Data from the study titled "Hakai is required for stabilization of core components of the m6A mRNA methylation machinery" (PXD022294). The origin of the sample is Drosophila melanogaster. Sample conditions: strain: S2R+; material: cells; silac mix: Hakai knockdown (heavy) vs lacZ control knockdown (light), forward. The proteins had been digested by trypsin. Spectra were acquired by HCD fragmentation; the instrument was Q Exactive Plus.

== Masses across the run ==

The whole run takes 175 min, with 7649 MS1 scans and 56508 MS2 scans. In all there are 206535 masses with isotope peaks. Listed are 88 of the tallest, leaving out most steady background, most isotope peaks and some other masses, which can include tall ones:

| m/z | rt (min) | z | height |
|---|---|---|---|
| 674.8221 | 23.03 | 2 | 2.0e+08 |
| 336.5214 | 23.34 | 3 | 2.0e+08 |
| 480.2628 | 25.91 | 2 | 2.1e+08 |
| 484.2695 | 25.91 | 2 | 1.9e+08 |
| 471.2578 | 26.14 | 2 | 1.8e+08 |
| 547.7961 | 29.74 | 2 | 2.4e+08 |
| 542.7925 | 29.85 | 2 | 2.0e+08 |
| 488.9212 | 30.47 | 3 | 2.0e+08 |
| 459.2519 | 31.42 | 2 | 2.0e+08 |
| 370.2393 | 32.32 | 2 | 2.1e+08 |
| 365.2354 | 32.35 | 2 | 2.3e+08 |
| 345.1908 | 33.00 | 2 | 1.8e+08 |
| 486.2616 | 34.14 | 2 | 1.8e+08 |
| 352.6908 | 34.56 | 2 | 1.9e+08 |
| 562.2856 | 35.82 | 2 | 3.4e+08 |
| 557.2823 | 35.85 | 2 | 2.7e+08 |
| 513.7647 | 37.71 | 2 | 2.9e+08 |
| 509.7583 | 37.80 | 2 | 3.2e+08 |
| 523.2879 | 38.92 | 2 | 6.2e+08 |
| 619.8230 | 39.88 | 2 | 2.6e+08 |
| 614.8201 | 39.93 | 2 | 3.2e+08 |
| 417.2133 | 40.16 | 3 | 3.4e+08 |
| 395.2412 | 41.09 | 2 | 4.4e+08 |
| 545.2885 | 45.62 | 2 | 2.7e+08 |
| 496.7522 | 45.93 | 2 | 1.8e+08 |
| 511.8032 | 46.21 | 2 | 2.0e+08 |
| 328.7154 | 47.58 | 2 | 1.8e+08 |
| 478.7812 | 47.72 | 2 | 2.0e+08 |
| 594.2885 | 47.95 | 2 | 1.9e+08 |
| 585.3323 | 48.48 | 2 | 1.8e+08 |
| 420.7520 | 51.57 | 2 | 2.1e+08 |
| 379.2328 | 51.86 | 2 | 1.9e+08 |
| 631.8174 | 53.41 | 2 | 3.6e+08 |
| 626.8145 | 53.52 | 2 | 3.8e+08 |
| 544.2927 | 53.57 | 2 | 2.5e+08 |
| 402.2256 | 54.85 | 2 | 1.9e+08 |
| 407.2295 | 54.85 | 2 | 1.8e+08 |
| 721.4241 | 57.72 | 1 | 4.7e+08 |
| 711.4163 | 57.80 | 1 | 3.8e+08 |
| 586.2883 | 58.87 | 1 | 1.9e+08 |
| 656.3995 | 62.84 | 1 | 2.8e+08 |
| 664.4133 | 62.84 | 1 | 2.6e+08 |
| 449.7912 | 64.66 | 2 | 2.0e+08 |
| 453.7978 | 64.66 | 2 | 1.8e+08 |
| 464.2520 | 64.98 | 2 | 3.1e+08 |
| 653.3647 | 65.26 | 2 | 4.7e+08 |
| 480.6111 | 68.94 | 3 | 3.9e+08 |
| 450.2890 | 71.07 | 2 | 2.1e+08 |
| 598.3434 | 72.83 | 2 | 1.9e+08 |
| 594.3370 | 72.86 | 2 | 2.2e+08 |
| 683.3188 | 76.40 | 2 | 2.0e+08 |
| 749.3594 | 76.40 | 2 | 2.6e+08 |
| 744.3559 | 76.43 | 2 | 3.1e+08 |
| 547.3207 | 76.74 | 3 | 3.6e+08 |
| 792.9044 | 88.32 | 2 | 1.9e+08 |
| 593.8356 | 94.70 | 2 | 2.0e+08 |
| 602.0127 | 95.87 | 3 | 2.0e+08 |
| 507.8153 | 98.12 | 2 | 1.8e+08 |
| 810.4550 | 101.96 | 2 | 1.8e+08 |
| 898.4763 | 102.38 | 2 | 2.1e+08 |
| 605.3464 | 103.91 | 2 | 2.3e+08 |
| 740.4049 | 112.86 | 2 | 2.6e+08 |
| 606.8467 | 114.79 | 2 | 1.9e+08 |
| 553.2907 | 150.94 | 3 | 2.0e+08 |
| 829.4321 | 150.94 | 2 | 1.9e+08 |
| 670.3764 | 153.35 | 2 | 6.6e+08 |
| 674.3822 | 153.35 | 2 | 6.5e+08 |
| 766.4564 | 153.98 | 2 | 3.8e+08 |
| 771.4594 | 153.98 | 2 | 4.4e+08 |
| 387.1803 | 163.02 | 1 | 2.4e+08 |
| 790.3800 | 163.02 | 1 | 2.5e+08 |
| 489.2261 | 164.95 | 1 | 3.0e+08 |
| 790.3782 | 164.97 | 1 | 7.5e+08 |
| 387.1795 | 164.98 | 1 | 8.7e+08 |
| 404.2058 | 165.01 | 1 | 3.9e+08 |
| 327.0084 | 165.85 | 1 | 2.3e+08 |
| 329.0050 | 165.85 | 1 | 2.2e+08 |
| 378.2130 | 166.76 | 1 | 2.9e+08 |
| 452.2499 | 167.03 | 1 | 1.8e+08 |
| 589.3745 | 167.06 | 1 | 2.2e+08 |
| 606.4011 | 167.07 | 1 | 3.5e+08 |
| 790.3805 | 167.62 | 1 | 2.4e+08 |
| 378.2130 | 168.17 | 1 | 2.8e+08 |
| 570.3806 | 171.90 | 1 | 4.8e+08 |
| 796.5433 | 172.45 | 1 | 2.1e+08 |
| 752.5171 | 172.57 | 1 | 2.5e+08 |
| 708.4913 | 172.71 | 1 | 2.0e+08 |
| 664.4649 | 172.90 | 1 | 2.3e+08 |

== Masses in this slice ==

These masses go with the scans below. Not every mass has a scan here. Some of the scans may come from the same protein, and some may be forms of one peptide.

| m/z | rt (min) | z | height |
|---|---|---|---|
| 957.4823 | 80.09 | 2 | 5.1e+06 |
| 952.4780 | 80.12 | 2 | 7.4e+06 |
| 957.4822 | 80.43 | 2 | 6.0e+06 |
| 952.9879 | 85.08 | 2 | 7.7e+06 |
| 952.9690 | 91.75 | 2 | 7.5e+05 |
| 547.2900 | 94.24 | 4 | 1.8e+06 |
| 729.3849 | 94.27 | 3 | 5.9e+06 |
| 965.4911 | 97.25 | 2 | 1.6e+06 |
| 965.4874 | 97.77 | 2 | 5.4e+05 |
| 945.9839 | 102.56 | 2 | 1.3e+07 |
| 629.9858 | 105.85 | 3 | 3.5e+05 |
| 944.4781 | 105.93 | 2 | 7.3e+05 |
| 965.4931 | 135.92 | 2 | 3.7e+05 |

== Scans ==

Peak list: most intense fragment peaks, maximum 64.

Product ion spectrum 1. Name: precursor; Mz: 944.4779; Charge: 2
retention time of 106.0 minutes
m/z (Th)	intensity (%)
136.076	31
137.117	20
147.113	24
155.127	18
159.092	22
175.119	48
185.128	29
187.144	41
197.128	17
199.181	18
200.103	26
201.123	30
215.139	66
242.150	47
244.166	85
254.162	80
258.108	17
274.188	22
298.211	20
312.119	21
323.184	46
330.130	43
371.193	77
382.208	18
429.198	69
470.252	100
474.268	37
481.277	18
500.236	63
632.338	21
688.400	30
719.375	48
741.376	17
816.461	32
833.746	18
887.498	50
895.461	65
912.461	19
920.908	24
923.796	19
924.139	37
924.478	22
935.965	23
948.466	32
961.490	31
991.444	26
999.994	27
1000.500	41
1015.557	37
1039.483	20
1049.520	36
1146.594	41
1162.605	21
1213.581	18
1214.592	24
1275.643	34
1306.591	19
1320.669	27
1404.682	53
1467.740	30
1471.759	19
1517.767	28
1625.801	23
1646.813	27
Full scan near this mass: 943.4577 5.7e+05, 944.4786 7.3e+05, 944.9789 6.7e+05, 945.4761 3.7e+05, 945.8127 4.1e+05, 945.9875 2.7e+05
Peak annotations: 175.119 y1 +R; 274.188 y2 +V; 474.268 y4 +AE; 688.400 y6 +TI; 816.461 y7 +Q; 887.498 y8 +A; 1015.557 y9 +Q; 1146.594 y10 +M; 1275.643 y11 +E; 1404.682 y12 +E; 1517.767 y13 +I; 1646.813 y14 +E; 242.150 b2 +IQ; 371.193 b3 +E; 935.965 precursor-NH3++; 500.236 internal-QEIE
Possible identities: {"IQEIEEMQAQTIAEVR": "99%"}
Protein: Nuclear autoantigenic sperm protein homolog (Nasp, Q9I7K6)

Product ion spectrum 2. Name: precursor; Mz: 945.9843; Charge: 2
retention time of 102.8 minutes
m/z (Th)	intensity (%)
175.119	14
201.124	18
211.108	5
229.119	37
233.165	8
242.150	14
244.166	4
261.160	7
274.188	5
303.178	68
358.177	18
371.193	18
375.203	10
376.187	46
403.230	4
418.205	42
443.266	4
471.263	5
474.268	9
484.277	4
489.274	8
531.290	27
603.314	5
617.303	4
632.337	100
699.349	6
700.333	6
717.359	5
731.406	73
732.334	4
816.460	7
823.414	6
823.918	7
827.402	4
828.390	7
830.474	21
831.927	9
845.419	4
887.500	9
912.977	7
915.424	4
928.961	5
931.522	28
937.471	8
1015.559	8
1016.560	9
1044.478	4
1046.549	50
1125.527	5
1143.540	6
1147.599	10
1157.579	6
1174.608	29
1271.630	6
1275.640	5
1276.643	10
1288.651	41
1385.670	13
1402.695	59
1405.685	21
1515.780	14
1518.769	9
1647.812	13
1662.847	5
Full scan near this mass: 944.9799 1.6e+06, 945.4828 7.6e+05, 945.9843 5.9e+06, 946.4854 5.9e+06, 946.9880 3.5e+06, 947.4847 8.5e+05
Peak annotations: 175.119 y1 +R; 274.188 y2 +V; 403.230 y3 +E; 474.268 y4 +A; 816.460 y7 +QTI; 887.500 y8 +A; 1015.559 y9 +Q; 1275.640 y11 +EM; 242.150 b2 +IQ; 371.193 b3 +E; 484.277 b4 +I; 1016.560 y9 isotope; 1276.643 y11 isotope
Possible identities: {"IQEIEEMQAQTIAEVR via the M+3 peak": "80%", "IQEIEEMQ(deam)AQTIAEVR via the M+2 peak": "5%"}
Deamidation and a 13C precursor both add about 1 Da.
Protein: Nuclear autoantigenic sperm protein homolog (Nasp, Q9I7K6)

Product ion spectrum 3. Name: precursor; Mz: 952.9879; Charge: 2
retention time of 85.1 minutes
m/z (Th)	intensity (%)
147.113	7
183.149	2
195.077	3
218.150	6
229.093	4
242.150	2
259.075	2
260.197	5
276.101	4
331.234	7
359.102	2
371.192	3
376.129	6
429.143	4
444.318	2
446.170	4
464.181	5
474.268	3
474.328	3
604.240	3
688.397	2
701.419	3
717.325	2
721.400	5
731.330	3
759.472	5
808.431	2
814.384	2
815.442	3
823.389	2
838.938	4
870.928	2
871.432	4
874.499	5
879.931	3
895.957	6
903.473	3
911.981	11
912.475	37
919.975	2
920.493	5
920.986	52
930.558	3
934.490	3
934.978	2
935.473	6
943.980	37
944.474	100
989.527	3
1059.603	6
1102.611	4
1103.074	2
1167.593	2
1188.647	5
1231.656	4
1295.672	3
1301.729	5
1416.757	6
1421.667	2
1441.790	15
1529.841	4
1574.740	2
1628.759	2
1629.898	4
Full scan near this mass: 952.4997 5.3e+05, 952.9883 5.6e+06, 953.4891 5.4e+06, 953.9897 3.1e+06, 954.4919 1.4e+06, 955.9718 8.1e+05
Peak annotations: 147.113 y1 +K; 218.150 y2 +A; 331.234 y3 +L; 444.318 y4 +I; 701.419 y6 +QE; 930.558 y8 +TK; 1059.603 y9 +E; 1188.647 y10 +E; 1301.729 y11 +L; 1416.757 y12 +D; 1529.841 y13 +L; 838.938 y14++ +M(ox); 895.957 y15++ +N; 229.093 b2 +NN; 376.129 b3 +M(ox); 604.240 b5 +LD; 717.325 b6 +L; 731.330 b12++; 1574.740 b13 +I; 879.931 b15++ +LA; 359.102 b3-NH3; 870.928 b15-H2O++; 920.986 precursor-CH4SO++; 943.980 precursor-H2O++; 944.474 precursor-NH3++; 371.192 internal-QEI; 871.432 b15-H2O++ isotope
Possible identities: {"NNM(ox)LDLEETKQEILAK": "99%"}
Protein: Nuclear autoantigenic sperm protein homolog (Nasp, Q9I7K6)
Another precursor seems to contribute: QM(ox)STPIELDDRETLIK, charge 2, m/z 952.99; its peaks: 260.197 y2; 276.101 b2; 464.181 b4; 474.328 y4; 759.472 y6; 874.499 y7; 989.527 y8; 1102.611 y9; 1231.656 y10; 1441.790 y12

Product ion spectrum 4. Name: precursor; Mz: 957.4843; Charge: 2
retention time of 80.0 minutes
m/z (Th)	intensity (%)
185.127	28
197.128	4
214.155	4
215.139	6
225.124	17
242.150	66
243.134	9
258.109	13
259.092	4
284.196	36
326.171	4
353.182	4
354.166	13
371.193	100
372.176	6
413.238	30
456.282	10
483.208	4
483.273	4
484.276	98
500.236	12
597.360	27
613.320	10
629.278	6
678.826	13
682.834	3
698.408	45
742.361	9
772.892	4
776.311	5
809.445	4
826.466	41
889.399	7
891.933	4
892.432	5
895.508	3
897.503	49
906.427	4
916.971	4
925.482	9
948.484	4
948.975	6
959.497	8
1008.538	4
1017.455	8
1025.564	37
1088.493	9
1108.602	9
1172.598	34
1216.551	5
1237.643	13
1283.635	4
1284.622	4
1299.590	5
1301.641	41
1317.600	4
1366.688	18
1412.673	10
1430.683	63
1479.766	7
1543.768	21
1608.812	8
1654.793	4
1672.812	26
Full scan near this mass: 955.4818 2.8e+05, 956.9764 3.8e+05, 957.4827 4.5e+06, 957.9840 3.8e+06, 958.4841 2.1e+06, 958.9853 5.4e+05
Against scan 1, the neutral mass is about 26.01 Da heavier. The peaks in common include that scan's b2 and b3. Shifted by that mass: scan 1's y10 to 1172.598, y11 to 1301.641, y13 to 1543.768, y14 to 1672.812.
Peak annotations: 185.127 y1 +R(+10); 284.196 y2 +V; 413.238 y3 +E; 597.360 y5 +IA; 698.408 y6 +T; 826.466 y7 +Q; 897.503 y8 +A; 1025.564 y9 +Q; 1172.598 y10 +M(ox); 1301.641 y11 +E; 1543.768 y13 +IE; 1672.812 y14 +E; 242.150 b2 +IQ; 371.193 b3 +E; 484.276 b4 +I; 613.320 b5 +E; 742.361 b6 +E; 889.399 b7 +M(ox); 1017.455 b8 +Q; 1088.493 b9 +A; 1216.551 b10 +Q; 1317.600 b11 +T; 1430.683 b12 +I; 809.445 y7-NH3; 1008.538 y9-NH3; 1108.602 y10-CH4SO; 1237.643 y11-CH4SO; 1283.635 y11-H2O; 1284.622 y11-NH3; 1366.688 y12-CH4SO; 1479.766 y13-CH4SO; 1608.812 y14-CH4SO; 1654.793 y14-H2O; 891.933 y15-H2O++; 892.432 y15-NH3++; 225.124 b2-NH3; 353.182 b3-H2O; 354.166 b3-NH3; 1299.590 b11-H2O; 1412.673 b12-H2O; 214.155 a2; 456.282 a4; 925.482 precursor-CH4SO++; 948.975 precursor-NH3++; 197.128 internal-TI-H2O; 215.139 internal-TI; 243.134 internal-EI; 258.109 internal-QE; 259.092 internal-EE; 372.176 internal-EIE; 500.236 internal-QEIE
Possible identities: {"IQEIEEM(ox)QAQTIAEVR(+10)": "99%"}
Protein: Nuclear autoantigenic sperm protein homolog (Nasp, Q9I7K6)

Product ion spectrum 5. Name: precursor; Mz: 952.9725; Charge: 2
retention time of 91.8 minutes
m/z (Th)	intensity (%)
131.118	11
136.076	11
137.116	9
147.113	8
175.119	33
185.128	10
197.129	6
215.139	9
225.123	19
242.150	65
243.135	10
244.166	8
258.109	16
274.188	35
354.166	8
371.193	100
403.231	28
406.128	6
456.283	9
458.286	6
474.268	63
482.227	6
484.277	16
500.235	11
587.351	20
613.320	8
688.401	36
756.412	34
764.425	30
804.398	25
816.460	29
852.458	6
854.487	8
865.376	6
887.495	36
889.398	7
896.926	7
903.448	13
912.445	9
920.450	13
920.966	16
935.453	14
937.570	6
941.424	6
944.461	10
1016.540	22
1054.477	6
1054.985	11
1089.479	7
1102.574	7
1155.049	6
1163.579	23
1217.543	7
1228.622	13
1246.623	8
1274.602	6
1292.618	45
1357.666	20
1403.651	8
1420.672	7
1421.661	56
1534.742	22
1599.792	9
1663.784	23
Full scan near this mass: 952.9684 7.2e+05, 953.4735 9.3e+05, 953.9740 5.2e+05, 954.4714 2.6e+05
Against scan 4, the neutral mass is about 9.02 Da lighter. The peaks in common include that scan's b2, b3, b4, b5 and b7. Moved by the same mass: scan 4's y9 to 1016.540, y10 to 1163.579, y11 to 1292.618, y13 to 1534.742, y14 to 1663.784.
Peak annotations: 175.119 y1 +R; 274.188 y2 +V; 403.231 y3 +E; 474.268 y4 +A; 587.351 y5 +I; 688.401 y6 +T; 816.460 y7 +Q; 887.495 y8 +A; 1016.540 y9 +Q(deam); 1163.579 y10 +M(ox); 1292.618 y11 +E; 1421.661 y12 +E; 1534.742 y13 +I; 1663.784 y14 +E; 242.150 b2 +IQ; 371.193 b3 +E; 484.277 b4 +I; 613.320 b5 +E; 889.398 b7 +EM(ox); 1089.479 b9 +Q(deam)A; 1217.543 b10 +Q; 1228.622 y11-CH4SO; 1274.602 y11-H2O; 1357.666 y12-CH4SO; 1403.651 y12-H2O; 1599.792 y14-CH4SO; 225.123 b2-NH3; 354.166 b3-NH3; 456.283 a4; 920.966 precursor-CH4SO++; 944.461 precursor-NH3++; 185.128 internal-IA; 197.129 internal-TI-H2O; 215.139 internal-TI; 243.135 internal-EI; 258.109 internal-QE; 406.128 internal-EEM(ox); 500.235 internal-QEIE
Possible identities: {"IQEIEEM(ox)Q(deam)AQTIAEVR": "99%"}
Protein: Nuclear autoantigenic sperm protein homolog (Nasp, Q9I7K6)

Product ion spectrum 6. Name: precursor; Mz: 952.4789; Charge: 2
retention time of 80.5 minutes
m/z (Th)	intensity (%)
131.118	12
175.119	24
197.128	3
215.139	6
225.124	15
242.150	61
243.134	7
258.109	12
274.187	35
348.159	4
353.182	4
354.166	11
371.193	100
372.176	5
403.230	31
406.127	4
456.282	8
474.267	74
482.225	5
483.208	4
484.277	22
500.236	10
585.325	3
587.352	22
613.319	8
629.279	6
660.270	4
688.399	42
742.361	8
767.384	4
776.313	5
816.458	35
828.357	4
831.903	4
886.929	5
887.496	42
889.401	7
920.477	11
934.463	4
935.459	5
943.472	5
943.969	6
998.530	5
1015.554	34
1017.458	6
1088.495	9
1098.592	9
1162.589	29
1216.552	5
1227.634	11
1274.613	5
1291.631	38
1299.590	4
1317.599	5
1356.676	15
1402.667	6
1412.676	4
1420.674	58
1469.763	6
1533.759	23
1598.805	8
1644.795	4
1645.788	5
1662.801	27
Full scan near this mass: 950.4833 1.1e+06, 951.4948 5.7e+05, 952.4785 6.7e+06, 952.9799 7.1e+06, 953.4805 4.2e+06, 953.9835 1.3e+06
Relative to scan 5, the neutral mass is about 0.99 Da lighter. Recurring here: that scan's y1, y2, y3, y4, y5, y6, y7 and y8. Moved by the same mass: that scan's b9 to 1088.495, b10 to 1216.552, y9 to 1015.554, y10 to 1162.589, y11 to 1291.631.
Peak annotations: 175.119 y1 +R; 274.187 y2 +V; 403.230 y3 +E; 474.267 y4 +A; 587.352 y5 +I; 688.399 y6 +T; 816.458 y7 +Q; 887.496 y8 +A; 1015.554 y9 +Q; 1162.589 y10 +M(ox); 1291.631 y11 +E; 1420.674 y12 +E; 1533.759 y13 +I; 767.384 y13++; 1662.801 y14 +E; 831.903 y14++; 242.150 b2 +IQ; 371.193 b3 +E; 484.277 b4 +I; 613.319 b5 +E; 742.361 b6 +E; 889.401 b7 +M(ox); 1017.458 b8 +Q; 1088.495 b9 +A; 1216.552 b10 +Q; 1317.599 b11 +T; 998.530 y9-NH3; 1098.592 y10-CH4SO; 1227.634 y11-CH4SO; 1274.613 y11-NH3; 1356.676 y12-CH4SO; 1402.667 y12-H2O; 1469.763 y13-CH4SO; 1598.805 y14-CH4SO; 1644.795 y14-H2O; 1645.788 y14-NH3; 886.929 y15-H2O++; 225.124 b2-NH3; 353.182 b3-H2O; 354.166 b3-NH3; 1299.590 b11-H2O; 1412.676 b12-H2O; 456.282 a4; 585.325 a5; 920.477 precursor-CH4SO++; 943.472 precursor-H2O++; 943.969 precursor-NH3++; 197.128 internal-TI-H2O; 215.139 internal-TI; 243.134 internal-EI; 258.109 internal-QE; 372.176 internal-EIE; 406.127 internal-EEM(ox); 500.236 internal-QEIE
Possible identities: {"IQEIEEM(ox)QAQTIAEVR": "99%"}
Protein: Nuclear autoantigenic sperm protein homolog (Nasp, Q9I7K6)

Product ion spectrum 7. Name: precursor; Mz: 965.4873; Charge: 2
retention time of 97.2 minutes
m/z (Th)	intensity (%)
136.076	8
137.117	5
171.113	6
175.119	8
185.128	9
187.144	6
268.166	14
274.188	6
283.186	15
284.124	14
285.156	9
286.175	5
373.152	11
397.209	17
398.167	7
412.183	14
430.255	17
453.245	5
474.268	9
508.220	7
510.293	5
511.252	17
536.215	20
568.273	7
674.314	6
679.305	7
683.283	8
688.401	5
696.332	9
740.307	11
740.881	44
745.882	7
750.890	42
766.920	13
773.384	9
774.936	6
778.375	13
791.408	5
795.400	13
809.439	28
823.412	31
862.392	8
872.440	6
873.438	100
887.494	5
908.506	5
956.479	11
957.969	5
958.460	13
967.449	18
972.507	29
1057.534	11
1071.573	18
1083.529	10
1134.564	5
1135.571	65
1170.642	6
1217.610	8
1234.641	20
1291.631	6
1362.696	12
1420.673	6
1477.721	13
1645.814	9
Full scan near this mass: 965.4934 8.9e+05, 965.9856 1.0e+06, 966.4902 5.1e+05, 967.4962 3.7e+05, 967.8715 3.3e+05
Peak annotations: 175.119 y1 +R; 274.188 y2 +V; 474.268 y4 +AE; 688.401 y6 +TI; 887.494 y8 +AQ; 1291.631 y11 +EM(ox)Q; 1420.673 y12 +E; 268.166 b2 +(+26)-IQ; 397.209 b3 +E; 510.293 b4 +I; 956.479 precursor-H2O++
Possible identities: {"(+26)-IQEIEEM(ox)QAQTIAEVR": "40%"}
Protein: Nuclear autoantigenic sperm protein homolog (Nasp, Q9I7K6), if the peptide is right

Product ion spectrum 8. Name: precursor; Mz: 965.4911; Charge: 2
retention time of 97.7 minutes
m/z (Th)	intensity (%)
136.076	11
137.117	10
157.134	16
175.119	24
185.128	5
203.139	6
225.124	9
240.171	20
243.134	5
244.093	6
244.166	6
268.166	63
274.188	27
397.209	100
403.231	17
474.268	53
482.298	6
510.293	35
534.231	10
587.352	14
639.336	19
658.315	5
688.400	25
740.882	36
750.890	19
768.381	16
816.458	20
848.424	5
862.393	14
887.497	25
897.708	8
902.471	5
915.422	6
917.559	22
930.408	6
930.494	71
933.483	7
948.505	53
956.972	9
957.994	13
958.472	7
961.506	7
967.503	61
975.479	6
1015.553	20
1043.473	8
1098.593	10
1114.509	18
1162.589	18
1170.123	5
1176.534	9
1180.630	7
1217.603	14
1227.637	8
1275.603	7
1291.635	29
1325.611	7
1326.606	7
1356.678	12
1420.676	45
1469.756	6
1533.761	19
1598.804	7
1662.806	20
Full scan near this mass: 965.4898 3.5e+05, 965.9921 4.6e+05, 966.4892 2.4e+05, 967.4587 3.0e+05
Against scan 6, the neutral mass is about 26.02 Da heavier. Shared peaks include scan 6's y7, y8, y9, y10, y11, y12, y13 and y14. Shifted by that mass: scan 6's b3 to 397.209, b4 to 510.293, b5 to 639.336, b6 to 768.381, b7 to 915.422.
Peak annotations: 175.119 y1 +R; 274.188 y2 +V; 403.231 y3 +E; 474.268 y4 +A; 587.352 y5 +I; 688.400 y6 +T; 816.458 y7 +Q; 887.497 y8 +A; 1015.553 y9 +Q; 1162.589 y10 +M(ox); 1291.635 y11 +E; 1420.676 y12 +E; 1533.761 y13 +I; 1662.806 y14 +E; 268.166 b2 +(+26)-IQ; 397.209 b3 +E; 510.293 b4 +I; 639.336 b5 +E; 768.381 b6 +E; 915.422 b7 +M(ox); 1043.473 b8 +Q; 1114.509 b9 +A; 1098.593 y10-CH4SO; 1227.637 y11-CH4SO; 1356.678 y12-CH4SO; 1469.756 y13-CH4SO; 1598.804 y14-CH4SO; 1325.611 b11-H2O; 240.171 a2; 482.298 a4; 933.483 precursor-CH4SO++; 956.972 precursor-NH3++; 157.134 internal-IA-CO; 185.128 internal-IA; 225.124 internal-EI-H2O; 243.134 internal-EI; 1326.606 b11-H2O isotope
Possible identities: {"(+26)-IQEIEEM(ox)QAQTIAEVR": "90%"}
Protein: Nuclear autoantigenic sperm protein homolog (Nasp, Q9I7K6)

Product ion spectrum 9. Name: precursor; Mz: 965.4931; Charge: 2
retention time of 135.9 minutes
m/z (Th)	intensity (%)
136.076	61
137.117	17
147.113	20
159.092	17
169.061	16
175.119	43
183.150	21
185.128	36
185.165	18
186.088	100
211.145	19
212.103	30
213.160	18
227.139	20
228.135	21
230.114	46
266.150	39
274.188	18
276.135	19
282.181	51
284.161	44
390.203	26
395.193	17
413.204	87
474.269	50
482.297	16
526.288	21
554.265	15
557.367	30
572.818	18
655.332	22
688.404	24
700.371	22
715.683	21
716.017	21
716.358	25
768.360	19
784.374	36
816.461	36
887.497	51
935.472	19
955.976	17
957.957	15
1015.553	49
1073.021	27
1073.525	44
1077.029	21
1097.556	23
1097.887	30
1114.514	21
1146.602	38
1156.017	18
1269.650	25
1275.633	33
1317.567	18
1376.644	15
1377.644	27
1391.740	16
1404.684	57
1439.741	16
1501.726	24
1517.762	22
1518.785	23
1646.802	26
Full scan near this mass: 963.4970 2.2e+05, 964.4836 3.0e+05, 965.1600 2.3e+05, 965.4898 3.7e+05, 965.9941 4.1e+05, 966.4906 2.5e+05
Relative to scan 1, this peptide measures about 42.03 Da heavier. The peaks in common include scan 1's y7, y8, y9, y10, y11, y12, y13 and y14.
Peak annotations: 175.119 y1 +R; 274.188 y2 +V; 474.269 y4 +AE; 688.404 y6 +TI; 816.461 y7 +Q; 887.497 y8 +A; 1015.553 y9 +Q; 1146.602 y10 +M; 1275.633 y11 +E; 1404.684 y12 +E; 1517.762 y13 +I; 1646.802 y14 +E; 284.161 b2 +(ac)-IQ; 413.204 b3 +E; 526.288 b4 +I; 655.332 b5 +E; 784.374 b6 +E; 1114.514 b9 +MQA; 266.150 b2-H2O; 395.193 b3-H2O
Possible identities: {"(ac)-IQEIEEMQAQTIAEVR": "85%"}
Protein: Nuclear autoantigenic sperm protein homolog (Nasp, Q9I7K6)

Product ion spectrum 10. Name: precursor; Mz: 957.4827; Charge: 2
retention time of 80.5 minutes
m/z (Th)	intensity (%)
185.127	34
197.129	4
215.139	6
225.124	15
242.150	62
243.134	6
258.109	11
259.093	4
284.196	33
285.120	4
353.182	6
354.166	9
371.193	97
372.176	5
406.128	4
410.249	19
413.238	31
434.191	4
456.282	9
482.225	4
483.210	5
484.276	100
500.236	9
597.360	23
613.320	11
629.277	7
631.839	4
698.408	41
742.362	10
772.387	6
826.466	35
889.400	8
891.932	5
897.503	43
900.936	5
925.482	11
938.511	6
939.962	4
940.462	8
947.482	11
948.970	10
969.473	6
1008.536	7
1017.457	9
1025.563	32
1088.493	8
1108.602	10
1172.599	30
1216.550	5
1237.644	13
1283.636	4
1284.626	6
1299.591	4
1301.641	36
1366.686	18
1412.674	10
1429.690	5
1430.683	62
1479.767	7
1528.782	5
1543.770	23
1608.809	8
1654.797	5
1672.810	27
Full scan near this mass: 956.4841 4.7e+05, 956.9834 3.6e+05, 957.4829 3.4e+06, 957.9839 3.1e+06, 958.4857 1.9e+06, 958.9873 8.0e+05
Same precursor as scan 4 and at about the same time. Recurring here: scan 4's y6, y7, y8, y9, y10, y11, y13 and y14.
Peak annotations: 185.127 y1 +R(+10); 284.196 y2 +V; 413.238 y3 +E; 597.360 y5 +IA; 698.408 y6 +T; 826.466 y7 +Q; 897.503 y8 +A; 1025.563 y9 +Q; 1172.599 y10 +M(ox); 1301.641 y11 +E; 1543.770 y13 +IE; 772.387 y13++; 1672.810 y14 +E; 900.936 y15++ +Q; 242.150 b2 +IQ; 371.193 b3 +E; 484.276 b4 +I; 613.320 b5 +E; 742.362 b6 +E; 889.400 b7 +M(ox); 1017.457 b8 +Q; 1088.493 b9 +A; 1216.550 b10 +Q; 1430.683 b12 +TI; 1008.536 y9-NH3; 1108.602 y10-CH4SO; 1237.644 y11-CH4SO; 1283.636 y11-H2O; 1284.626 y11-NH3; 1366.686 y12-CH4SO; 1479.767 y13-CH4SO; 1608.809 y14-CH4SO; 1654.797 y14-H2O; 891.932 y15-H2O++; 225.124 b2-NH3; 353.182 b3-H2O; 354.166 b3-NH3; 1299.591 b11-H2O; 1412.674 b12-H2O; 456.282 a4; 925.482 precursor-CH4SO++; 948.970 precursor-NH3++; 197.129 internal-TI-H2O; 215.139 internal-TI; 243.134 internal-EI; 258.109 internal-QE; 259.093 internal-EE; 372.176 internal-EIE; 406.128 internal-EEM(ox); 500.236 internal-QEIE
Possible identities: {"IQEIEEM(ox)QAQTIAEVR(+10)": "99%"}
Protein: Nuclear autoantigenic sperm protein homolog (Nasp, Q9I7K6)

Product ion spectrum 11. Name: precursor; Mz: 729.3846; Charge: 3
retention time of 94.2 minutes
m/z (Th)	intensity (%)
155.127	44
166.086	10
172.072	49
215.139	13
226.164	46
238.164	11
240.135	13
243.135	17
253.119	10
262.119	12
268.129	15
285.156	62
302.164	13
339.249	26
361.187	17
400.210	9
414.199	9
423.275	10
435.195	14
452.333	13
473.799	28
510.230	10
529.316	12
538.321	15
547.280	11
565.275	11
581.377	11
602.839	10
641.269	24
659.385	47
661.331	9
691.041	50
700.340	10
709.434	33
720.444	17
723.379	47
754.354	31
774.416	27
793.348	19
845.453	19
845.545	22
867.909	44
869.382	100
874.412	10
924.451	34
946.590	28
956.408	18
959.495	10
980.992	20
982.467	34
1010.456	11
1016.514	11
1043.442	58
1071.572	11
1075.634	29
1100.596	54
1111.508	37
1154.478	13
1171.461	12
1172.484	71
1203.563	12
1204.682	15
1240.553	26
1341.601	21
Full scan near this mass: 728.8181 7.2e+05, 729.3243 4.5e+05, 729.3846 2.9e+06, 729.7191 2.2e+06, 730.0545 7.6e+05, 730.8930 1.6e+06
Peak annotations: 155.127 y1 +K(+8); 226.164 y2 +A; 339.249 y3 +L; 452.333 y4 +I; 581.377 y5 +E; 709.434 y6 +Q; 845.545 y7 +K(+8); 423.275 y7++; 946.590 y8 +T; 473.799 y8++; 1075.634 y9 +E; 538.321 y9++; 1204.682 y10 +E; 602.839 y10++; 659.385 y11++ +L; 691.041 y17+++; 510.230 b4; 641.269 b5 +M; 754.354 b6 +L; 869.382 b7 +D; 435.195 b7++; 982.467 b8 +L; 1111.508 b9 +E; 1240.553 b10 +E; 1341.601 b11 +T; 867.909 b14++ +K(+8)QE; 924.451 b15++ +I; 980.992 b16++ +L; 1016.514 b17++ +A; 529.316 y9-H2O++; 723.379 precursor-H2O+++; 215.139 internal-LE-CO; 238.164 internal-TK(+8); 243.135 internal-LE
Possible identities: {"DR(+10)NNMLDLEETK(+8)QEILAK(+8)": "99%"}
Protein: Nuclear autoantigenic sperm protein homolog (Nasp, Q9I7K6)

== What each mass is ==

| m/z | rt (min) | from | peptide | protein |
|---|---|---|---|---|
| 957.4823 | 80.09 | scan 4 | IQEIEEM(ox)QAQTIAEVR(+10) | Nasp |
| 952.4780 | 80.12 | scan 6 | IQEIEEM(ox)QAQTIAEVR | Nasp |
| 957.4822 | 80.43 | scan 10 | IQEIEEM(ox)QAQTIAEVR(+10) | Nasp |
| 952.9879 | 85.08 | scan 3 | NNM(ox)LDLEETKQEILAK | Nasp |
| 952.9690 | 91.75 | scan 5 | IQEIEEM(ox)Q(deam)AQTIAEVR | Nasp |
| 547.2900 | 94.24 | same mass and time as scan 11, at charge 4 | DR(+10)NNMLDLEETK(+8)QEILAK(+8) | Nasp |
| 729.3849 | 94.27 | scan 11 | DR(+10)NNMLDLEETK(+8)QEILAK(+8) | Nasp |
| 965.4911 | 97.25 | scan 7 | (+26)-IQEIEEM(ox)QAQTIAEVR (only a guess) | Nasp, if the peptide is right |
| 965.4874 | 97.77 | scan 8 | (+26)-IQEIEEM(ox)QAQTIAEVR | Nasp |
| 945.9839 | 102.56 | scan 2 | IQEIEEMQAQTIAEVR via the M+3 peak (uncertain) | Nasp |
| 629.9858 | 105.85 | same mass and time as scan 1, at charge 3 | IQEIEEMQAQTIAEVR | Nasp |
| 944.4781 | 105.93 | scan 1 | IQEIEEMQAQTIAEVR | Nasp |
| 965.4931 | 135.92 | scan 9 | (ac)-IQEIEEMQAQTIAEVR | Nasp |

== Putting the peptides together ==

- Scans 1, 2, 3, 4, 5, 6, 8, 9, 10 and 11: 3 peptides of Nuclear autoantigenic sperm protein homolog (Nasp, Q9I7K6). These scans cover residues 373-406 of its 492 residues. Scan 7 may belong here too.